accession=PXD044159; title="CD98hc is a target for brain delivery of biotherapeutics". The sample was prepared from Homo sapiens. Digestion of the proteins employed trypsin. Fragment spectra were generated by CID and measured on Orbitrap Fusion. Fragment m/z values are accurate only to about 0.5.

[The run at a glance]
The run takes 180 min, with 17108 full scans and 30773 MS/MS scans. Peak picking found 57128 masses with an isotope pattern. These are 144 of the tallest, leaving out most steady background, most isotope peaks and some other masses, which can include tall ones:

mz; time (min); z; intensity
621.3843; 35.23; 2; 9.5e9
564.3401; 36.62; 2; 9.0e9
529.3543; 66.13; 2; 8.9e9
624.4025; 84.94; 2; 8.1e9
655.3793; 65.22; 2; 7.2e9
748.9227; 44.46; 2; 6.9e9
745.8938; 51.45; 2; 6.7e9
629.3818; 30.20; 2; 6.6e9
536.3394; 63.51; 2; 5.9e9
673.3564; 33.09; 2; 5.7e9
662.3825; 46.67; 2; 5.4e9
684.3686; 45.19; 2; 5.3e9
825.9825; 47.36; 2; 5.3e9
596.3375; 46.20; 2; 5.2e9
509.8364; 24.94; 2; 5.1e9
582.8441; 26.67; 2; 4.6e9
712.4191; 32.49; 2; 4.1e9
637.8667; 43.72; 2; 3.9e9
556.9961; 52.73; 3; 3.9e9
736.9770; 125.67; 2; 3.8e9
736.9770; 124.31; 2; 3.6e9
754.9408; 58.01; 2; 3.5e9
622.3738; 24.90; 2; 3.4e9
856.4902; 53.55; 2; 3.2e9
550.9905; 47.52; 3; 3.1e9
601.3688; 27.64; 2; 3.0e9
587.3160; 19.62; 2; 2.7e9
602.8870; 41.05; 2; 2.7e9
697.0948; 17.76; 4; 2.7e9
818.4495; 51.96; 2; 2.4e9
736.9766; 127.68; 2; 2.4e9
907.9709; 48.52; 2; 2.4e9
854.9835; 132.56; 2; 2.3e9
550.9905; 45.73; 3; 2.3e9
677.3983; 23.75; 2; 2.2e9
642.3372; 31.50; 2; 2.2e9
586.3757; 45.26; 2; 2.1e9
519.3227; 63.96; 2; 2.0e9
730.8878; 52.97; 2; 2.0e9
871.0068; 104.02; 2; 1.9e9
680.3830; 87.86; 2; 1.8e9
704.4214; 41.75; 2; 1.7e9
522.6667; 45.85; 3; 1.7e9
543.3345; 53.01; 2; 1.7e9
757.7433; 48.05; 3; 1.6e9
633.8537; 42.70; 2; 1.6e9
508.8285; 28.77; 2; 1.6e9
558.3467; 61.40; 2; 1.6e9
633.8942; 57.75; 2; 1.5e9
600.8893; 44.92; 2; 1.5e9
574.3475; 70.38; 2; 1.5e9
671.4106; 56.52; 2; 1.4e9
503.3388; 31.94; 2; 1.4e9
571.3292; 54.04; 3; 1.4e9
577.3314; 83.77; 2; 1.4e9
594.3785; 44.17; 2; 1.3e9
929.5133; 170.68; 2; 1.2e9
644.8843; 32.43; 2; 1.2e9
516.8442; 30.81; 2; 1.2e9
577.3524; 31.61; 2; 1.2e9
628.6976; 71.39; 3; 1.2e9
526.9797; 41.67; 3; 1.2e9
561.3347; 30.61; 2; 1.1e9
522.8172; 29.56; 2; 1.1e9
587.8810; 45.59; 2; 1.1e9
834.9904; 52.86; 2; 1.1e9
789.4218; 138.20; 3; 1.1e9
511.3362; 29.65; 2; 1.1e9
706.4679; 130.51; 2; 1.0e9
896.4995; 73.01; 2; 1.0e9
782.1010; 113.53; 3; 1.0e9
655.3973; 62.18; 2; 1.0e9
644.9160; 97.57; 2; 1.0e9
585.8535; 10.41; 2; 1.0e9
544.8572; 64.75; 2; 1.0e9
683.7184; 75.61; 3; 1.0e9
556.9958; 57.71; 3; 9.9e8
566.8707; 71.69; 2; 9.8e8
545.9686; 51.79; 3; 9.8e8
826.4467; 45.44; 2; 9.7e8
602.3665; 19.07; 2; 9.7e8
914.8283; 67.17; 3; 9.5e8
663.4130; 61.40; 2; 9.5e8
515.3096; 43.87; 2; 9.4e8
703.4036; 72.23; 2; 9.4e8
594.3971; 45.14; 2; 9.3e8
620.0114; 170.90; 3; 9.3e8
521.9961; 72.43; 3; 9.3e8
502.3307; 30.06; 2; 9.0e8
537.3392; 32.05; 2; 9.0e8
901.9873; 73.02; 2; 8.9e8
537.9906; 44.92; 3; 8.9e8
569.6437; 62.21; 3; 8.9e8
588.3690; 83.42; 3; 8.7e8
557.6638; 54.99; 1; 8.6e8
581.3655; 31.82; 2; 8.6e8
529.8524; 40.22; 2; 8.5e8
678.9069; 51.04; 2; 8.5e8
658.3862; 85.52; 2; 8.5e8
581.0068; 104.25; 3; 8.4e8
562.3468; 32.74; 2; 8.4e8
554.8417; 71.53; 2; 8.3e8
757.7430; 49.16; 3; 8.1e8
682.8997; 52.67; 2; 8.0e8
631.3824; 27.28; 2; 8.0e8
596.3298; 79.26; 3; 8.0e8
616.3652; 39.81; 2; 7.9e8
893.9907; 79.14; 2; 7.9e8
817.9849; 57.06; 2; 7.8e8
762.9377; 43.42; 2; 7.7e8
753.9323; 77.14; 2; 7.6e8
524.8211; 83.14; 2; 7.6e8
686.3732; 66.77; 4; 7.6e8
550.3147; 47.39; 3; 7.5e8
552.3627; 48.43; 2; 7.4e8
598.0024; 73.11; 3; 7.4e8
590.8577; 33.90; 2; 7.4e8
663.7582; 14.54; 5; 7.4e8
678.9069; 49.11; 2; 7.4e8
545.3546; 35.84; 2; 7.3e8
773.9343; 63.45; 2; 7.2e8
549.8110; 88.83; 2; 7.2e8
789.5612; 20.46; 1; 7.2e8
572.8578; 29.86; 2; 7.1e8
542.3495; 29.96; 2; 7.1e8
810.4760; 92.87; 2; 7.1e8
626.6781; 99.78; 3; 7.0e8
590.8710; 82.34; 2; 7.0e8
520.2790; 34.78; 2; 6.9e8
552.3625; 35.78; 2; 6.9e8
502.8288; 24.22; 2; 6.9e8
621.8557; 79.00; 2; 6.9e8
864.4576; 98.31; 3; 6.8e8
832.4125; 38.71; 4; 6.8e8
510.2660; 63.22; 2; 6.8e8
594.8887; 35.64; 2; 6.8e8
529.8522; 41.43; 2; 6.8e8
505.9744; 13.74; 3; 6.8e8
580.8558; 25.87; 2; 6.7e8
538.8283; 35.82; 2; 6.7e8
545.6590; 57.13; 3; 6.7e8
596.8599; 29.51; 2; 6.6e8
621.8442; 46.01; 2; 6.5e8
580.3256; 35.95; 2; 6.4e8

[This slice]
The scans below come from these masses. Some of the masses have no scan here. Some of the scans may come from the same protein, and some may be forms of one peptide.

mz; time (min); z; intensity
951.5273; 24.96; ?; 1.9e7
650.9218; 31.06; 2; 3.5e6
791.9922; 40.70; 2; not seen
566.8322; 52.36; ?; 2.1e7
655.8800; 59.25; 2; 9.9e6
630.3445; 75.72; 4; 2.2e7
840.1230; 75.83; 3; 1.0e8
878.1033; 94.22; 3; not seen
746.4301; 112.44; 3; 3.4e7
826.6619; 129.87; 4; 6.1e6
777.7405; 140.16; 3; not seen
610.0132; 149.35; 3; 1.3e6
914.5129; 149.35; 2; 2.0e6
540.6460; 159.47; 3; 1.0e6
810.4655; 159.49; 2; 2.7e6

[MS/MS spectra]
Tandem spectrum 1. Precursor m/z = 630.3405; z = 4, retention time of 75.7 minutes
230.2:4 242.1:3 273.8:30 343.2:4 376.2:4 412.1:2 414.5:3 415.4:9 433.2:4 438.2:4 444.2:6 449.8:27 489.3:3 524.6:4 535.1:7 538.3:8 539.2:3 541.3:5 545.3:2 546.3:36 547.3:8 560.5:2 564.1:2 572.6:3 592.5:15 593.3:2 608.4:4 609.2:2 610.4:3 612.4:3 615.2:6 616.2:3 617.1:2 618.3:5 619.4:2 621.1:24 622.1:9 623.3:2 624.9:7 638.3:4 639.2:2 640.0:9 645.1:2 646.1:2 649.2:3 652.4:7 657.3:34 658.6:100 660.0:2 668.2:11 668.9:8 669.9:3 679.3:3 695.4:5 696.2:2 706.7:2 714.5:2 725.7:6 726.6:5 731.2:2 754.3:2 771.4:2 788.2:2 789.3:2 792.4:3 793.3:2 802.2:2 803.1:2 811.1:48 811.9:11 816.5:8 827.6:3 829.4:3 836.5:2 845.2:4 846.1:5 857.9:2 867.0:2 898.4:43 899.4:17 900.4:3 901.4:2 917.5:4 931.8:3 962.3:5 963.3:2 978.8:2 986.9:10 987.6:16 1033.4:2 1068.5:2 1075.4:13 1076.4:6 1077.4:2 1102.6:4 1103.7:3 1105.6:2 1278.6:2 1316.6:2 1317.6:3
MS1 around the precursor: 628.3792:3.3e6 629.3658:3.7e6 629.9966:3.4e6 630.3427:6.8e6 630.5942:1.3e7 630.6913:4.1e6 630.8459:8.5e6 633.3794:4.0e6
Likeliest peptide: [TMT6plex]-GSP[Oxidation]GIP[Oxidation]GAP[Oxidation]GPIGPP[Oxidation]GSP[Oxidation]GLP[Oxidation]GK[TMT6plex]
Confidence: 0.35
From: Collagen alpha-5(IV) chain (COL4A5, P29400), if the peptide is right
What each peak is:
273.8 y3^2+
376.2 y1
415.4 y6^2+
433.2 y2
449.8 b8^2+ or y7-H2O^2+
546.3 y3
547.3 y3 isotope
592.5 y10^2+
621.1 y11^2+
640.0 b12^2+
657.3 b5
668.2 b13^2+ or y12-H2O^2+
811.1 y15^2+
829.4 y6
898.4 b8
899.4 b8 isotope
986.9 b20^2+
1278.6 b12

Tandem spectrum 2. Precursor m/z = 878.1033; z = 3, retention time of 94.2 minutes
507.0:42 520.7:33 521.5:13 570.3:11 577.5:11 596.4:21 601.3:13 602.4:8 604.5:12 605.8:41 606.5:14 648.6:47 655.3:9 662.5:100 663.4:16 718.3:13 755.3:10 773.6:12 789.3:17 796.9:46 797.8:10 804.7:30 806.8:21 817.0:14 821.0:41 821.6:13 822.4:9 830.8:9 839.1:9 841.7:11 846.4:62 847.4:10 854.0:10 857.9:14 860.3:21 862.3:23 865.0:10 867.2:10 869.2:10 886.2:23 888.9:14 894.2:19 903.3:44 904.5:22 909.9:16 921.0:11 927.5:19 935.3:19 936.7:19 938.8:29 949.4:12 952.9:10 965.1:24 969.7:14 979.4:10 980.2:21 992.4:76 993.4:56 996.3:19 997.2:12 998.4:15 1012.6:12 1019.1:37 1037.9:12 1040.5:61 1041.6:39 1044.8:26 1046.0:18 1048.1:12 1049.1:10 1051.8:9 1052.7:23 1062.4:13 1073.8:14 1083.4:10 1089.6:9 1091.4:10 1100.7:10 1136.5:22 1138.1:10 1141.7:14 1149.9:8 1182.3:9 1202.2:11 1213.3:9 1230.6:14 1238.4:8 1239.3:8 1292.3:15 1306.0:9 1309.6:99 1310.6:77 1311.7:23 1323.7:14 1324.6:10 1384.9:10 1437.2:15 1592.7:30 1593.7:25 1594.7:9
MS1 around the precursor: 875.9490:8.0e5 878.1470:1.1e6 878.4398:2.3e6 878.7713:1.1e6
Likeliest peptide: [TMT6plex]-GFP[Oxidation]GLEGHP[Oxidation]GLP[Oxidation]GFP[Oxidation]GPEGPP[Oxidation]GPR
Confidence: 0.65
From: Collagen alpha-5(IV) chain (COL4A5, P29400), if the peptide is right
What each peak is:
520.7 b8^2+
577.5 b9^2+ or y17^3+
596.4 y6 or y18^3+
605.8 b10^2+
655.3 y13^2+
662.5 b11^2+
796.9 y16^2+
821.0 b14^2+
822.4 y8
846.4 b6
847.4 b6 isotope
862.3 y9-NH3
894.2 y18^2+
903.3 b7
904.5 b7 isotope
992.4 y10
993.4 y10 isotope
1019.1 b18^2+
1040.5 b8
1041.6 b8 isotope
1309.6 y13
1310.6 y13 isotope
1323.7 b11
1324.6 b11 isotope
1592.7 y16
1593.7 y16 isotope

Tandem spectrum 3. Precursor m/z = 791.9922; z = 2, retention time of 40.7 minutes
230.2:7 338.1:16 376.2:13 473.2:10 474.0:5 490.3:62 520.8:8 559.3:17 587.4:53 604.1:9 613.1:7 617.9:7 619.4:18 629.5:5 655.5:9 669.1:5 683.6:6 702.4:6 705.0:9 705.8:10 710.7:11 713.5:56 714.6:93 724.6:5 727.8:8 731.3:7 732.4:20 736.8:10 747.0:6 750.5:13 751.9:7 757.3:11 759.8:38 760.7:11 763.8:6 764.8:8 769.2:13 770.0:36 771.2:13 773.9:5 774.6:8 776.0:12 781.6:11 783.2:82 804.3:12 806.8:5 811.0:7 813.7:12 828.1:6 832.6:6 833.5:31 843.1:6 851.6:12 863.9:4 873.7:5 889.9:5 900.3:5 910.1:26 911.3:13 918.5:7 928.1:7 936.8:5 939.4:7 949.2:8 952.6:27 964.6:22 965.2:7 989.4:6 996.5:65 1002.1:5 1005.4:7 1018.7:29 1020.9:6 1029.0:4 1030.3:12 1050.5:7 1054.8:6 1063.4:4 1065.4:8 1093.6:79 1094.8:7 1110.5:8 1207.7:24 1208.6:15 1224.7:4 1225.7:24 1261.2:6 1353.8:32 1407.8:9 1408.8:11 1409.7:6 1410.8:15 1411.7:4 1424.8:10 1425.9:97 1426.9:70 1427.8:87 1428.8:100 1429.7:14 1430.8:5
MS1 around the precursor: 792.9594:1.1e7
Likeliest peptide: [TMT6plex]-K[TMT6plex]YTLENK[TMT6plex]
Confidence: 0.99
From: Leucine-rich repeat-containing protein 47 (LRRC47, Q8N1G4)
What each peak is:
376.2 y1
473.2 y2-NH3
490.3 y2
559.3 a1
587.4 b1
619.4 y3
732.4 y4 or b2-H2O
750.5 b2
783.2 precursor-H2O^2+
833.5 y5
851.6 b3
964.6 b4
996.5 y6
1093.6 b5
1207.7 b6
1208.6 b6 isotope

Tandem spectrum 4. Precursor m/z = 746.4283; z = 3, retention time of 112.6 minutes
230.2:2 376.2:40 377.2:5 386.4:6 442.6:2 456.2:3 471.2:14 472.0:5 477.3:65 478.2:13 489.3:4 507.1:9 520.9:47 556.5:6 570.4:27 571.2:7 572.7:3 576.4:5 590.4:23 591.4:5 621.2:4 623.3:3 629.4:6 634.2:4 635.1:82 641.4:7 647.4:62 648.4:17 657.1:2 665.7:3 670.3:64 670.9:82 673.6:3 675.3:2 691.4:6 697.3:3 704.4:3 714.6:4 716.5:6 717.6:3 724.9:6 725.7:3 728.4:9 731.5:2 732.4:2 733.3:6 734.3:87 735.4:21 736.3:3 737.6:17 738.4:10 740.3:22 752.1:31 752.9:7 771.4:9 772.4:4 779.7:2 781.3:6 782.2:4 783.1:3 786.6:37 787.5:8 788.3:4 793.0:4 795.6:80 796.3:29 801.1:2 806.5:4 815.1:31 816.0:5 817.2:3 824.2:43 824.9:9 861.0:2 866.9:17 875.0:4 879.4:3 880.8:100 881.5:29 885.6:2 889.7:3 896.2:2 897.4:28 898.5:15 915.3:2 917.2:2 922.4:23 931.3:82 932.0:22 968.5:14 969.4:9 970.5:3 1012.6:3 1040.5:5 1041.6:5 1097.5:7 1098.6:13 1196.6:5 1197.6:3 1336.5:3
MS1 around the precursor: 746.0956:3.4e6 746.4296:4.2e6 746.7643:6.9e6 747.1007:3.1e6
Likeliest peptide: [TMT6plex]-QLYHLGVVEAYSGLTK[TMT6plex] with an M+1 precursor
Confidence: 0.90
From: ATP-dependent RNA helicase A (DHX9, Q08211)
What each peak is:
376.2 y1
377.2 y1 isotope
471.2 b2 or b6^2+
477.3 y2
478.2 y2 isotope
520.9 b7^2+
570.4 b8^2+
590.4 y3
591.4 y3 isotope
629.4 y4-H2O
635.1 b9^2+
647.4 y4
670.3 b10^2+
716.5 y5-H2O
717.6 y5-H2O isotope
733.3 y12^2+
734.3 y5
735.4 y5 isotope
740.3 precursor-H2O^3+
752.1 b11^2+
771.4 b4
772.4 b4 isotope
786.6 b12-H2O^2+
795.6 b12^2+
815.1 b13-H2O^2+
824.2 b13^2+
879.4 y6-H2O
880.8 b14^2+
897.4 y6
898.5 y6 isotope
922.4 b15-NH3^2+ or b15-H2O^2+
931.3 b15^2+
968.5 y7
969.4 y7 isotope
1040.5 b7
1097.5 y8
1196.6 y9
1197.6 y9 isotope

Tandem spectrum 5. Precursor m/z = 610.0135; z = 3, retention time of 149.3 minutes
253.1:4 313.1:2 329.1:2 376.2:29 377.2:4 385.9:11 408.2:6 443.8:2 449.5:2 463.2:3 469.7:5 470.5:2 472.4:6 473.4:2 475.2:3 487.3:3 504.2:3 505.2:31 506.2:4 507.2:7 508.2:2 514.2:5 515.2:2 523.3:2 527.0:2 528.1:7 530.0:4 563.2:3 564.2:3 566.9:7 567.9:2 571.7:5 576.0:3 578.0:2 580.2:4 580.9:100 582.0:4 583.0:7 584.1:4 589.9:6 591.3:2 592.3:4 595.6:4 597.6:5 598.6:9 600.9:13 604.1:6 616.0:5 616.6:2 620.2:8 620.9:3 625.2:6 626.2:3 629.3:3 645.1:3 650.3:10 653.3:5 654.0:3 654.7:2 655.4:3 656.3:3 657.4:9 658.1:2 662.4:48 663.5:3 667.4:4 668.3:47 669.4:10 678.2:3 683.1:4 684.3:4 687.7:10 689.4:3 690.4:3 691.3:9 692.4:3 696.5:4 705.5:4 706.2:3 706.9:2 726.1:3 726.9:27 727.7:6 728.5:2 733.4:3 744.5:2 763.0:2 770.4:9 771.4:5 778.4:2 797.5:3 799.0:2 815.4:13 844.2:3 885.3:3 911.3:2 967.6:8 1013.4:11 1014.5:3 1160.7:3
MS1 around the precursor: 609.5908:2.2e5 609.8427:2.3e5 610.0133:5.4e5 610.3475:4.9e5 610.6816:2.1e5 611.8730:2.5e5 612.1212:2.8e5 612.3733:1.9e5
Likeliest peptide: [TMT6plex]-TAAALLDQFYEK[TMT6plex]
Confidence: 0.99
From: Sushi repeat-containing protein SRPX (SRPX, P78539)
What each peak is:
376.2 y1
377.2 y1 isotope
385.9 b6^2+
487.3 y2-H2O
505.2 y2
506.2 y2 isotope
580.9 b9^2+
650.3 y3-H2O
657.4 b5
662.4 b10^2+
668.3 y3
669.4 y3 isotope
726.9 b11^2+
770.4 b6
771.4 b6 isotope
815.4 y4
1013.4 b8
1014.5 b8 isotope
1160.7 b9

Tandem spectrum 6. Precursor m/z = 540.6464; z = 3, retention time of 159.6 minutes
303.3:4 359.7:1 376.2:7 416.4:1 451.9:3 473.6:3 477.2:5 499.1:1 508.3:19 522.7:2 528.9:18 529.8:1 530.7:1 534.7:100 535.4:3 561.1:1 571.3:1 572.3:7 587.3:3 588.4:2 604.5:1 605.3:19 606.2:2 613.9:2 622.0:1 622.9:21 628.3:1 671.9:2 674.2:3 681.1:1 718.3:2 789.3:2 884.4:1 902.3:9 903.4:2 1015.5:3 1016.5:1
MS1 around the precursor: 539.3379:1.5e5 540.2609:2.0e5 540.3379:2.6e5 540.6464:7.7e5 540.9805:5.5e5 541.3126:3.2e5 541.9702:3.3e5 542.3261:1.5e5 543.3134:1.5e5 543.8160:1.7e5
Likeliest peptide: C[Carbamidomethyl]VSTLLDLIQTK[TMT6plex]
Confidence: 0.99
From: AP-2 complex subunit beta (AP2B1, P63010) (or a close relative)
What each peak is:
303.3 y3^2+
376.2 y1
451.9 b8^2+
473.6 y6^2+
477.2 y2
508.3 b9^2+
534.7 precursor-H2O^3+
572.3 b10^2+
587.3 y3-H2O
605.3 y3
606.2 y3 isotope
622.9 b11^2+
671.9 y10-H2O^2+
674.2 b6
718.3 y4
789.3 b7
902.3 b8
903.4 b8 isotope
1015.5 b9
1016.5 b9 isotope

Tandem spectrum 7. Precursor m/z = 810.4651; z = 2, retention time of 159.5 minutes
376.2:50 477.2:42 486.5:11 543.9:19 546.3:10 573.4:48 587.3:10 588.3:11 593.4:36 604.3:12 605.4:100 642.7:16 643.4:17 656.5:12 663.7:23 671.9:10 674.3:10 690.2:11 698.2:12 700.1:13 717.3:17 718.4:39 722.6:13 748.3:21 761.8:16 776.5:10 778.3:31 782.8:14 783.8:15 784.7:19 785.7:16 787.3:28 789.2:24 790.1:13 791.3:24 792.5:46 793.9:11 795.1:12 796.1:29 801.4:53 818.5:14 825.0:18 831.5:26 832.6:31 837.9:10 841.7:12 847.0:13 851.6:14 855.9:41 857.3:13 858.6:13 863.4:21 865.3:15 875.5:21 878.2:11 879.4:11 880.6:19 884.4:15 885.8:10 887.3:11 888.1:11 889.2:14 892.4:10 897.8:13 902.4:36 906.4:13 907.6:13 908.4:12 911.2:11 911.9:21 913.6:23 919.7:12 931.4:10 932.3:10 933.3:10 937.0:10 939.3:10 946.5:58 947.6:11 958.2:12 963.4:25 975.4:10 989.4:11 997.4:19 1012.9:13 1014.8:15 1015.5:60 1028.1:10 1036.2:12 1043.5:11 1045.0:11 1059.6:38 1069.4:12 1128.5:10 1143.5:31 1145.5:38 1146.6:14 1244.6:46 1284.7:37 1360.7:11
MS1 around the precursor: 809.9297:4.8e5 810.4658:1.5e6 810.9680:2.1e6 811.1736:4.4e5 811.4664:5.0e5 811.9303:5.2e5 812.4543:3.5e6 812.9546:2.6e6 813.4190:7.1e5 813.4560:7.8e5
Same neutral mass as scan 6, at another charge and at about the same time. Recurring here: scan 6's b6, b8, b9, y1, y2, y3 and y4.
Likeliest peptide: C[Carbamidomethyl]VSTLLDLIQTK[TMT6plex]
Confidence: 0.99
From: AP-2 complex subunit beta (AP2B1, P63010) (or a close relative)
What each peak is:
376.2 y1
477.2 y2
587.3 y3-H2O or y8^2+
588.3 y3-NH3
605.4 y3
674.3 b6
718.4 y4
801.4 precursor-H2O^2+
831.5 y5
884.4 b8-H2O
902.4 b8
946.5 y6
947.6 y6 isotope
997.4 b9-H2O
1015.5 b9
1059.6 y7
1143.5 b10
1244.6 b11
1360.7 y10

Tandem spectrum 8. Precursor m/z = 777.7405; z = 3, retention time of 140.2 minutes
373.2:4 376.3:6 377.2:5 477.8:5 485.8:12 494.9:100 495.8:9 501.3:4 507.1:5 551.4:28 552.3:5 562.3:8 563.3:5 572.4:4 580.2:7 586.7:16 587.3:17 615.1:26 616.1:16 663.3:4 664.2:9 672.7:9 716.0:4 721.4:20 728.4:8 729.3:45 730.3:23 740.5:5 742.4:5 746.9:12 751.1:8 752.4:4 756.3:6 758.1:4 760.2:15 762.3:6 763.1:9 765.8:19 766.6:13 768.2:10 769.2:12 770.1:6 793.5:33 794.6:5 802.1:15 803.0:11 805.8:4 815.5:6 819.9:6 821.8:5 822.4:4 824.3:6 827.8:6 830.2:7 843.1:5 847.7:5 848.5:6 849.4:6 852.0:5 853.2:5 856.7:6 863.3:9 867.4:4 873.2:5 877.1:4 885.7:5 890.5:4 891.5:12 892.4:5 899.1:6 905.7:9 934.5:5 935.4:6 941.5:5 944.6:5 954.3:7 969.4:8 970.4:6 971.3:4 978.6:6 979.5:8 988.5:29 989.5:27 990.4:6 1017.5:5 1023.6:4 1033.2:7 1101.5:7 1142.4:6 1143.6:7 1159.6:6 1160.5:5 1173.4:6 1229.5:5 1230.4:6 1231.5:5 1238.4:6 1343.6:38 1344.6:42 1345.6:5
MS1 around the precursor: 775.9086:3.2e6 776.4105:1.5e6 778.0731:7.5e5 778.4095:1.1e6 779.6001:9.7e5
Likeliest peptide: [TMT6plex]-EC[Carbamidomethyl]PIPQFAGNPPMTWK[TMT6plex]
Confidence: 0.99
From: NADPH oxidase 2 (CYBB, P04839)
What each peak is:
376.3 y1
494.9 y6^2+
562.3 y2
580.2 y8^2+
586.7 b8^2+
615.1 b9^2+
672.7 b10^2+
721.4 b11^2+
729.3 b4
730.3 b4 isotope
769.2 b12^2+
802.1 y12^2+
891.5 y5
892.4 y5 isotope
988.5 y6
1101.5 b7
1159.6 y8
1160.5 y8 isotope
1229.5 b9
1343.6 b10

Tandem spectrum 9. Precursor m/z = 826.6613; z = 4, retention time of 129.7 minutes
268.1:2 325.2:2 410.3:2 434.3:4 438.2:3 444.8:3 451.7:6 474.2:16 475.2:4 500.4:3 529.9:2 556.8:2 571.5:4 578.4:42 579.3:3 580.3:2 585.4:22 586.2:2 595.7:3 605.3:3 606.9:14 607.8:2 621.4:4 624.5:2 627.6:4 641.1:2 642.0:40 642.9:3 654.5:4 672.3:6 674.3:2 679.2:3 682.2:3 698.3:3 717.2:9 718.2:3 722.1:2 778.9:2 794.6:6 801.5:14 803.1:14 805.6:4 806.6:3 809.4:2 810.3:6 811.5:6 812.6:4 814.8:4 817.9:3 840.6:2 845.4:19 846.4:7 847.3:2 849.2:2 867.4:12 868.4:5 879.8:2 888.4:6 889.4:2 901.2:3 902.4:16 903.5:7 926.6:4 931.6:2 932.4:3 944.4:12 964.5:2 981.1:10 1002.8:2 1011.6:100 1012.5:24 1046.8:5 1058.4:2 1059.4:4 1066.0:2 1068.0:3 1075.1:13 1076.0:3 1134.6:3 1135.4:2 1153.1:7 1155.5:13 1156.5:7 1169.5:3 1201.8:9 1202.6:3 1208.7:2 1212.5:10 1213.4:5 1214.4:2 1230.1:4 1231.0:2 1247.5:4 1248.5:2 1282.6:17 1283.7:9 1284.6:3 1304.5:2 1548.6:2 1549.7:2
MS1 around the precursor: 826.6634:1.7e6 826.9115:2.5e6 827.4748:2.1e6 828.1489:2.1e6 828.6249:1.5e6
Likeliest peptide: [TMT6plex]-GFP[Oxidation]GIQGPP[Oxidation]GLP[Oxidation]GPP[Oxidation]GAAVMGPP[Oxidation]GPP[Oxidation]GFP[Oxidation]GER
Confidence: 0.40
From: Collagen alpha-5(IV) chain (COL4A5, P29400), if the peptide is right
What each peak is:
434.3 b2
474.2 y4
475.2 y4 isotope
578.4 y11^2+
585.4 b10^2+
606.9 y12^2+
642.0 b11^2+
717.2 b5
718.2 b5 isotope
845.4 b6
846.4 b6 isotope
888.4 y8
889.4 y8 isotope
902.4 b7
903.5 b7 isotope
981.1 b19^2+
1011.6 y21^2+
1058.4 y10
1068.0 y22^2+
1075.1 b21^2+
1153.1 y24^2+
1155.5 y11
1156.5 y11 isotope
1169.5 b10
1201.8 y25^2+
1212.5 y12
1213.4 y12 isotope
1230.1 y26^2+
1282.6 b11
1283.7 b11 isotope

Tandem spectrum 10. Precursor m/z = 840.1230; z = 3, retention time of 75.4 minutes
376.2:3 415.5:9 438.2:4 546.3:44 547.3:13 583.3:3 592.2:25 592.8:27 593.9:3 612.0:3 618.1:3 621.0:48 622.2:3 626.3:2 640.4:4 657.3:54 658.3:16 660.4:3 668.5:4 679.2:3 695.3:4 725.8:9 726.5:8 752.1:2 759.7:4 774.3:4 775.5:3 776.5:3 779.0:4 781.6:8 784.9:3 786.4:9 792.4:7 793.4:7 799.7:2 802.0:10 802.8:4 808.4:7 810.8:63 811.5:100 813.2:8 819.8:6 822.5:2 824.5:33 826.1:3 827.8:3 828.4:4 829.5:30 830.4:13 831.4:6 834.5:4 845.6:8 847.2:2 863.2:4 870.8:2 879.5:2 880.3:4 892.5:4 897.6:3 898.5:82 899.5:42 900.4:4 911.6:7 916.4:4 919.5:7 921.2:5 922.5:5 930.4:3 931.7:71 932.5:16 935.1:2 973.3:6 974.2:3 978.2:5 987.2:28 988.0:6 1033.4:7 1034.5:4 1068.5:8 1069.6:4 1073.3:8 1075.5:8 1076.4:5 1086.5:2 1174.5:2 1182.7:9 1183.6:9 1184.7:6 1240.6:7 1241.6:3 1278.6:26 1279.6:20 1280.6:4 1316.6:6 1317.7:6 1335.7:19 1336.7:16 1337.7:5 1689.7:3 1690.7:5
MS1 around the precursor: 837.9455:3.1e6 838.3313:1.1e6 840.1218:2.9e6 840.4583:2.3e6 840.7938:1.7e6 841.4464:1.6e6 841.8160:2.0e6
Likeliest peptide: [TMT6plex]-GSP[Oxidation]GIP[Oxidation]GAP[Oxidation]GPIGPP[Oxidation]GSP[Oxidation]GLP[Oxidation]GK[TMT6plex]
Confidence: 0.70
From: Collagen alpha-5(IV) chain (COL4A5, P29400), if the peptide is right
What each peak is:
376.2 y1
415.5 y6^2+
546.3 y3
547.3 y3 isotope
592.2 y10^2+
621.0 y11^2+
657.3 b5
658.3 b5 isotope
725.8 y13^2+
802.0 b16^2+ or y15-H2O^2+
810.8 y15^2+
829.5 y6
830.4 y6 isotope
845.6 b17^2+
898.5 b8
899.5 b8 isotope
930.4 b19^2+
931.7 y18^2+
987.2 b20^2+
1068.5 b10
1086.5 y9
1183.6 y10
1184.7 y10 isotope
1240.6 y11
1241.6 y11 isotope
1278.6 b12
1279.6 b12 isotope
1317.7 b13-H2O
1335.7 b13
1336.7 b13 isotope
1689.7 b17

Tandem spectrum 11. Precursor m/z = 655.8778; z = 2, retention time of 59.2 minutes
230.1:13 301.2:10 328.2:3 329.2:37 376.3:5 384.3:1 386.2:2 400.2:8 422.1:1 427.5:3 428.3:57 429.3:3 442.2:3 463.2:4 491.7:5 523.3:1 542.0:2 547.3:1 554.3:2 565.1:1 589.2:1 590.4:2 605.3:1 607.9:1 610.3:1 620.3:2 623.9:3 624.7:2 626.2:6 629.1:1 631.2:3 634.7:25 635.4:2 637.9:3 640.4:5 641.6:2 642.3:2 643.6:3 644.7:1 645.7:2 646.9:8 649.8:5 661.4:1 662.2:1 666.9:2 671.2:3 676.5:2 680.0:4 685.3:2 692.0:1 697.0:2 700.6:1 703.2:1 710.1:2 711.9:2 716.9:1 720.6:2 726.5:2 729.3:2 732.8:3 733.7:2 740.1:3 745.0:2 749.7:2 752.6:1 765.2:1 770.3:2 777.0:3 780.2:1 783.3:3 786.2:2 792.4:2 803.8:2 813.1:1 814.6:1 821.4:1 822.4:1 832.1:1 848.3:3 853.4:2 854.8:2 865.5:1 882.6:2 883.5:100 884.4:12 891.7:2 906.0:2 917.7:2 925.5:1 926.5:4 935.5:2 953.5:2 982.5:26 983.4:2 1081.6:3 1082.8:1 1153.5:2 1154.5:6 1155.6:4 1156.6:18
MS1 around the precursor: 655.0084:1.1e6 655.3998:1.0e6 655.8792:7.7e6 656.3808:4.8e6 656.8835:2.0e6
Likeliest peptide: [TMT6plex]-VVPC[Carbamidomethyl]YSK[TMT6plex]
Confidence: 0.99
From: Neurogenic differentiation factor 2 (NEUROD2, Q15784) (or a close relative)
What each peak is:
301.2 a1
329.2 b1
376.3 y1
400.2 a2
428.3 b2
429.3 b2 isotope
442.2 y5^2+
463.2 y2
491.7 y6^2+
646.9 precursor-H2O^2+
685.3 b4
848.3 b5
883.5 y5
884.4 y5 isotope
982.5 y6
983.4 y6 isotope

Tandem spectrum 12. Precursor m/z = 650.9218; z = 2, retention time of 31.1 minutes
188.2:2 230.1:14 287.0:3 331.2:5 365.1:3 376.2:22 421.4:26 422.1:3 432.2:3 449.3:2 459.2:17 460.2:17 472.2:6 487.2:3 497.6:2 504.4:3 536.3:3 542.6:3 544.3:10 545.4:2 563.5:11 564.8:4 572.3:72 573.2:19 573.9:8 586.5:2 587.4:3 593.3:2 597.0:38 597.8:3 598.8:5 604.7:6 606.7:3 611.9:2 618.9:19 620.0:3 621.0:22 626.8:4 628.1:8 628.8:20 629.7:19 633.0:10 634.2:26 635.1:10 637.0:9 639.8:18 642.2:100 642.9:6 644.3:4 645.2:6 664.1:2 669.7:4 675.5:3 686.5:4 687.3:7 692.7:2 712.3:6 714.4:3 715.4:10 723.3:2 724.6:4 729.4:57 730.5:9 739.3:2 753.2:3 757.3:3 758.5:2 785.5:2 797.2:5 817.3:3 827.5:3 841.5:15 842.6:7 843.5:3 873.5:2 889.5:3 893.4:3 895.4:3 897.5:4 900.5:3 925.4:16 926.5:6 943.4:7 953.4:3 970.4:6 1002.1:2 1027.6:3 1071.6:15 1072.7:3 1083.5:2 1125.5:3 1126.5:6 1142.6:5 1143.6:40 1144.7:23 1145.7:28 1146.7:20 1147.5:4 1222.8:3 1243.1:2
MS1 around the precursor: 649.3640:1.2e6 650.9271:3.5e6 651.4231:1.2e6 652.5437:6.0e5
Likeliest peptide: [TMT6plex]-TELRPVK[TMT6plex]
Confidence: 0.80
From: Inositol 1,4,5-trisphosphate-gated calcium channel ITPR3 (ITPR3, Q14573), if the peptide is right
What each peak is:
331.2 b1
376.2 y1
421.4 y5^2+
432.2 a2
460.2 b2
572.3 y3
642.2 precursor-H2O^2+
712.3 b4-NH3
729.4 b4
730.5 b4 isotope
841.5 y5
842.6 y5 isotope
897.5 a6
925.4 b6
926.5 b6 isotope

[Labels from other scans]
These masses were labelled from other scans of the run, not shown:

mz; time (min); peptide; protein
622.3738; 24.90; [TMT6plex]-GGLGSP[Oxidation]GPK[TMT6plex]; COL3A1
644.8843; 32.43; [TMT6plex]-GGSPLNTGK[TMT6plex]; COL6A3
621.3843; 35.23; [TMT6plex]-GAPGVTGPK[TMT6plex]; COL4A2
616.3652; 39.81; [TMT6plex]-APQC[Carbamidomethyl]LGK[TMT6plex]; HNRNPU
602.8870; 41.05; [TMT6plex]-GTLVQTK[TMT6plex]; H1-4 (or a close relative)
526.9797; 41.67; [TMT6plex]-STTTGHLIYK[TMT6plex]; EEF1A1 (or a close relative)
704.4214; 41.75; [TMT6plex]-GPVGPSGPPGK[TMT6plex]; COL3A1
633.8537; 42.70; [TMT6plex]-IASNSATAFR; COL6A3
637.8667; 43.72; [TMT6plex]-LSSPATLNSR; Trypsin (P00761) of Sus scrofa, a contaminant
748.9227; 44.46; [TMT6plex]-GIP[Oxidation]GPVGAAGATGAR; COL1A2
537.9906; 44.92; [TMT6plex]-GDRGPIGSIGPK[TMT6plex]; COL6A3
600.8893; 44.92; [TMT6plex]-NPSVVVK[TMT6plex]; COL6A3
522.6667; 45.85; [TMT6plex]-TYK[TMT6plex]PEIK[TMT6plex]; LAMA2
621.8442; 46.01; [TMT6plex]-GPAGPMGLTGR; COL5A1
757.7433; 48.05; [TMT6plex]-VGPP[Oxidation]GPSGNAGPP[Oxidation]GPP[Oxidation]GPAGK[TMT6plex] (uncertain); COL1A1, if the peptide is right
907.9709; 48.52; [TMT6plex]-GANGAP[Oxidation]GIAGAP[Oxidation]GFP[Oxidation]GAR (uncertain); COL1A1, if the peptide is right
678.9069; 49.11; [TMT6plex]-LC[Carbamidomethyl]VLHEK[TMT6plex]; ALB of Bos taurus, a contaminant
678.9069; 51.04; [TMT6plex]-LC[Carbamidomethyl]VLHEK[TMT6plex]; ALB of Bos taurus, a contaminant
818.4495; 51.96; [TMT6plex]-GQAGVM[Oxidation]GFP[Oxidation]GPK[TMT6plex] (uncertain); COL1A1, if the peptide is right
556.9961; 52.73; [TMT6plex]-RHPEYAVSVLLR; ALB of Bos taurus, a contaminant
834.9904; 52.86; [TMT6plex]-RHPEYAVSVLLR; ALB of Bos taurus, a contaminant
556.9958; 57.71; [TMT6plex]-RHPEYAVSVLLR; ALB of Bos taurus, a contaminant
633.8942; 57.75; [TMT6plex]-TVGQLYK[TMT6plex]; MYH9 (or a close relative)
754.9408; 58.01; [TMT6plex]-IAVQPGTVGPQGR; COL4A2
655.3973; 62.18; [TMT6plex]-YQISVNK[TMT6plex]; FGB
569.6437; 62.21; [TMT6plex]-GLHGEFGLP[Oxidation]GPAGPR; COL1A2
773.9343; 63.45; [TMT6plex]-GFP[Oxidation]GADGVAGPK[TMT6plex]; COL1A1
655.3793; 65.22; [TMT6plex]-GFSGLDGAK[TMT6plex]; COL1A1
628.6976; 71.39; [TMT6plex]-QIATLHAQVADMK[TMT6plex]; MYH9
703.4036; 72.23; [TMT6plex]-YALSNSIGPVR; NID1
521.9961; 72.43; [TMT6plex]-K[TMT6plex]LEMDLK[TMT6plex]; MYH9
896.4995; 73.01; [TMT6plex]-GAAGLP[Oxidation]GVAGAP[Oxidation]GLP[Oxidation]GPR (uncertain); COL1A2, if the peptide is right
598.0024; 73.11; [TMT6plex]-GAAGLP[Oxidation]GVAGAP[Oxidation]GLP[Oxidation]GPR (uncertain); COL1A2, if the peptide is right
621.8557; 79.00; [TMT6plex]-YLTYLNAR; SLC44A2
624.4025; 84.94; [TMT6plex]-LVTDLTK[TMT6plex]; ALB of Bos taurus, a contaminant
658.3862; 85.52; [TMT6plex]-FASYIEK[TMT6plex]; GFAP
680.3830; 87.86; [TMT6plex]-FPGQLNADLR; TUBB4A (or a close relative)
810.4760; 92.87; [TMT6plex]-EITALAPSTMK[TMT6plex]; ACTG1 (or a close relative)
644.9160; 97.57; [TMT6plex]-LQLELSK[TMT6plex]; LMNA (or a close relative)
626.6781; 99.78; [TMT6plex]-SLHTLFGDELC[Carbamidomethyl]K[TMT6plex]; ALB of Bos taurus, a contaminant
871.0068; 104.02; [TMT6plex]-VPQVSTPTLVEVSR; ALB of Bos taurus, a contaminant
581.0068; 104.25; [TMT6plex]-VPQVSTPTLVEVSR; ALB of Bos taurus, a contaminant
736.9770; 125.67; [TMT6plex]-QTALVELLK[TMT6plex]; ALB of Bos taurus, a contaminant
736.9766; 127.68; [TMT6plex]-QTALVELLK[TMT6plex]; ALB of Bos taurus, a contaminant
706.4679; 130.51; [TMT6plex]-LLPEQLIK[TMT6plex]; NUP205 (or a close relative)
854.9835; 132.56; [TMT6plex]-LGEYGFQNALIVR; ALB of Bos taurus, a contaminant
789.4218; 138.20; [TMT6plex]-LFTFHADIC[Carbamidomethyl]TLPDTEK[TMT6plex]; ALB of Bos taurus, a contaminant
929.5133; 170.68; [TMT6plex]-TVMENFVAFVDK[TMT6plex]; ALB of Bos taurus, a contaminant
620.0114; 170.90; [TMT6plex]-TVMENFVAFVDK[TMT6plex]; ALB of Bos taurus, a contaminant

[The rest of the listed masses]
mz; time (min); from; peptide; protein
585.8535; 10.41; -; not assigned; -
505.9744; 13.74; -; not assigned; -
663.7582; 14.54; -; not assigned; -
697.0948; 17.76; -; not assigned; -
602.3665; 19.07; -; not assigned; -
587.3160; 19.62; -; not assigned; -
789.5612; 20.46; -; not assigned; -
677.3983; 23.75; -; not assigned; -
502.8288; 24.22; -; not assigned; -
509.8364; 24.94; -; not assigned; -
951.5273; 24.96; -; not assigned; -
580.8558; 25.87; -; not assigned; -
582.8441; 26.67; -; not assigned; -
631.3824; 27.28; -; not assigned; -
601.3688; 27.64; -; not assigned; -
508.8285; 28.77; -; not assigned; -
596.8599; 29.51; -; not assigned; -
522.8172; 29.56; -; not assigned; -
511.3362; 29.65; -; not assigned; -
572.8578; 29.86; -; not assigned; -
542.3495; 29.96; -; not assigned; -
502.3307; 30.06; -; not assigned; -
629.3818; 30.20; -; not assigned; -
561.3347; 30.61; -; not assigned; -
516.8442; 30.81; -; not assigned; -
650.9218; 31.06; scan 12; [TMT6plex]-TELRPVK[TMT6plex] (uncertain); ITPR3, if the peptide is right
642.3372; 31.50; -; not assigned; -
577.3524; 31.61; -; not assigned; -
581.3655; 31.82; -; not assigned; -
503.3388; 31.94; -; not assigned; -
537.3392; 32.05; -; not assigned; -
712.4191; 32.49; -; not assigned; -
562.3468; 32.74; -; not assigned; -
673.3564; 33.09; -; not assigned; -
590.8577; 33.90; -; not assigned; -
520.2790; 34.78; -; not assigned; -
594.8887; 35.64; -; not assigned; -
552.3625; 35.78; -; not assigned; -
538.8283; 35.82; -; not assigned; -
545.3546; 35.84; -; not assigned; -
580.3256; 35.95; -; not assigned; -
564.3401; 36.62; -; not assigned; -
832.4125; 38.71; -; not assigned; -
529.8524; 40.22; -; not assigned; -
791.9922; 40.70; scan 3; [TMT6plex]-K[TMT6plex]YTLENK[TMT6plex]; LRRC47
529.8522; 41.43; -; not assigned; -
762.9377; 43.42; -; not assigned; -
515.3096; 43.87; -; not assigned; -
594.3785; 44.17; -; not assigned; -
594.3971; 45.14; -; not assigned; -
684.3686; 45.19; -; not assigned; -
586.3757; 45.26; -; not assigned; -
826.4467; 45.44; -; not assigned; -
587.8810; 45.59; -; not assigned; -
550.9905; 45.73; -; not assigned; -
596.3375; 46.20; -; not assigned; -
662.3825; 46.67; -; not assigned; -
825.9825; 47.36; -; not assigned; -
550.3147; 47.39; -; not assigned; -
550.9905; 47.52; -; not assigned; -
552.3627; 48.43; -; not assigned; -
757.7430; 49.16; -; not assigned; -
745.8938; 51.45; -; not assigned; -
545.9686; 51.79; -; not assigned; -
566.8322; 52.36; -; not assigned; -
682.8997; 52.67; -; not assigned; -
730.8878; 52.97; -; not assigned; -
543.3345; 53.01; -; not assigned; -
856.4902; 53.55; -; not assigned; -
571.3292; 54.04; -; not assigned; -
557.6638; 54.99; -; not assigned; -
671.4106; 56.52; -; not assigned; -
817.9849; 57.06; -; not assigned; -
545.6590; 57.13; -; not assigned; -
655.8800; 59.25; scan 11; [TMT6plex]-VVPC[Carbamidomethyl]YSK[TMT6plex]; NEUROD2 (or a close relative)
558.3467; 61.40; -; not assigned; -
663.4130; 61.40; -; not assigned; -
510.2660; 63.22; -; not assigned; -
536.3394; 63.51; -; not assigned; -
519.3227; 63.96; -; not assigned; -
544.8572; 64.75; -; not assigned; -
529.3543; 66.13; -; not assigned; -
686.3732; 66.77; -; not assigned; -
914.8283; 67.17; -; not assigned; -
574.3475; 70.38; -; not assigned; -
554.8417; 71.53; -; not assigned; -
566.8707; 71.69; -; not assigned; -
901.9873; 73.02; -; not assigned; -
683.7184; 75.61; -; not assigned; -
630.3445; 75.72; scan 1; [TMT6plex]-GSP[Oxidation]GIP[Oxidation]GAP[Oxidation]GPIGPP[Oxidation]GSP[Oxidation]GLP[Oxidation]GK[TMT6plex] (only a guess); COL4A5, if the peptide is right
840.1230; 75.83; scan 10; [TMT6plex]-GSP[Oxidation]GIP[Oxidation]GAP[Oxidation]GPIGPP[Oxidation]GSP[Oxidation]GLP[Oxidation]GK[TMT6plex] (uncertain); COL4A5, if the peptide is right
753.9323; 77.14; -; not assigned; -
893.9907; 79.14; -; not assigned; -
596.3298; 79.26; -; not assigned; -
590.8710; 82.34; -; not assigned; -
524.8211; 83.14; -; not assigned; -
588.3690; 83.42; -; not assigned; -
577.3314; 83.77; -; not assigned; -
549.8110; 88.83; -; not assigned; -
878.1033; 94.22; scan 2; [TMT6plex]-GFP[Oxidation]GLEGHP[Oxidation]GLP[Oxidation]GFP[Oxidation]GPEGPP[Oxidation]GPR (uncertain); COL4A5, if the peptide is right
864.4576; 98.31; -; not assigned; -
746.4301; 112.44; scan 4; [TMT6plex]-QLYHLGVVEAYSGLTK[TMT6plex] with an M+1 precursor; DHX9
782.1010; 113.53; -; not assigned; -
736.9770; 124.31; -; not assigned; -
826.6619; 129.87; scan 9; [TMT6plex]-GFP[Oxidation]GIQGPP[Oxidation]GLP[Oxidation]GPP[Oxidation]GAAVMGPP[Oxidation]GPP[Oxidation]GFP[Oxidation]GER (only a guess); COL4A5, if the peptide is right
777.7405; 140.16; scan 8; [TMT6plex]-EC[Carbamidomethyl]PIPQFAGNPPMTWK[TMT6plex]; CYBB
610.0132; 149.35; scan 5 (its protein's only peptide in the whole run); [TMT6plex]-TAAALLDQFYEK[TMT6plex]; SRPX (rests on one peptide)
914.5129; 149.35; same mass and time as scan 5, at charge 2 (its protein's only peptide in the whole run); [TMT6plex]-TAAALLDQFYEK[TMT6plex]; SRPX (rests on one peptide)
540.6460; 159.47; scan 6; C[Carbamidomethyl]VSTLLDLIQTK[TMT6plex]; AP2B1 (or a close relative)
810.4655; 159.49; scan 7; C[Carbamidomethyl]VSTLLDLIQTK[TMT6plex]; AP2B1 (or a close relative)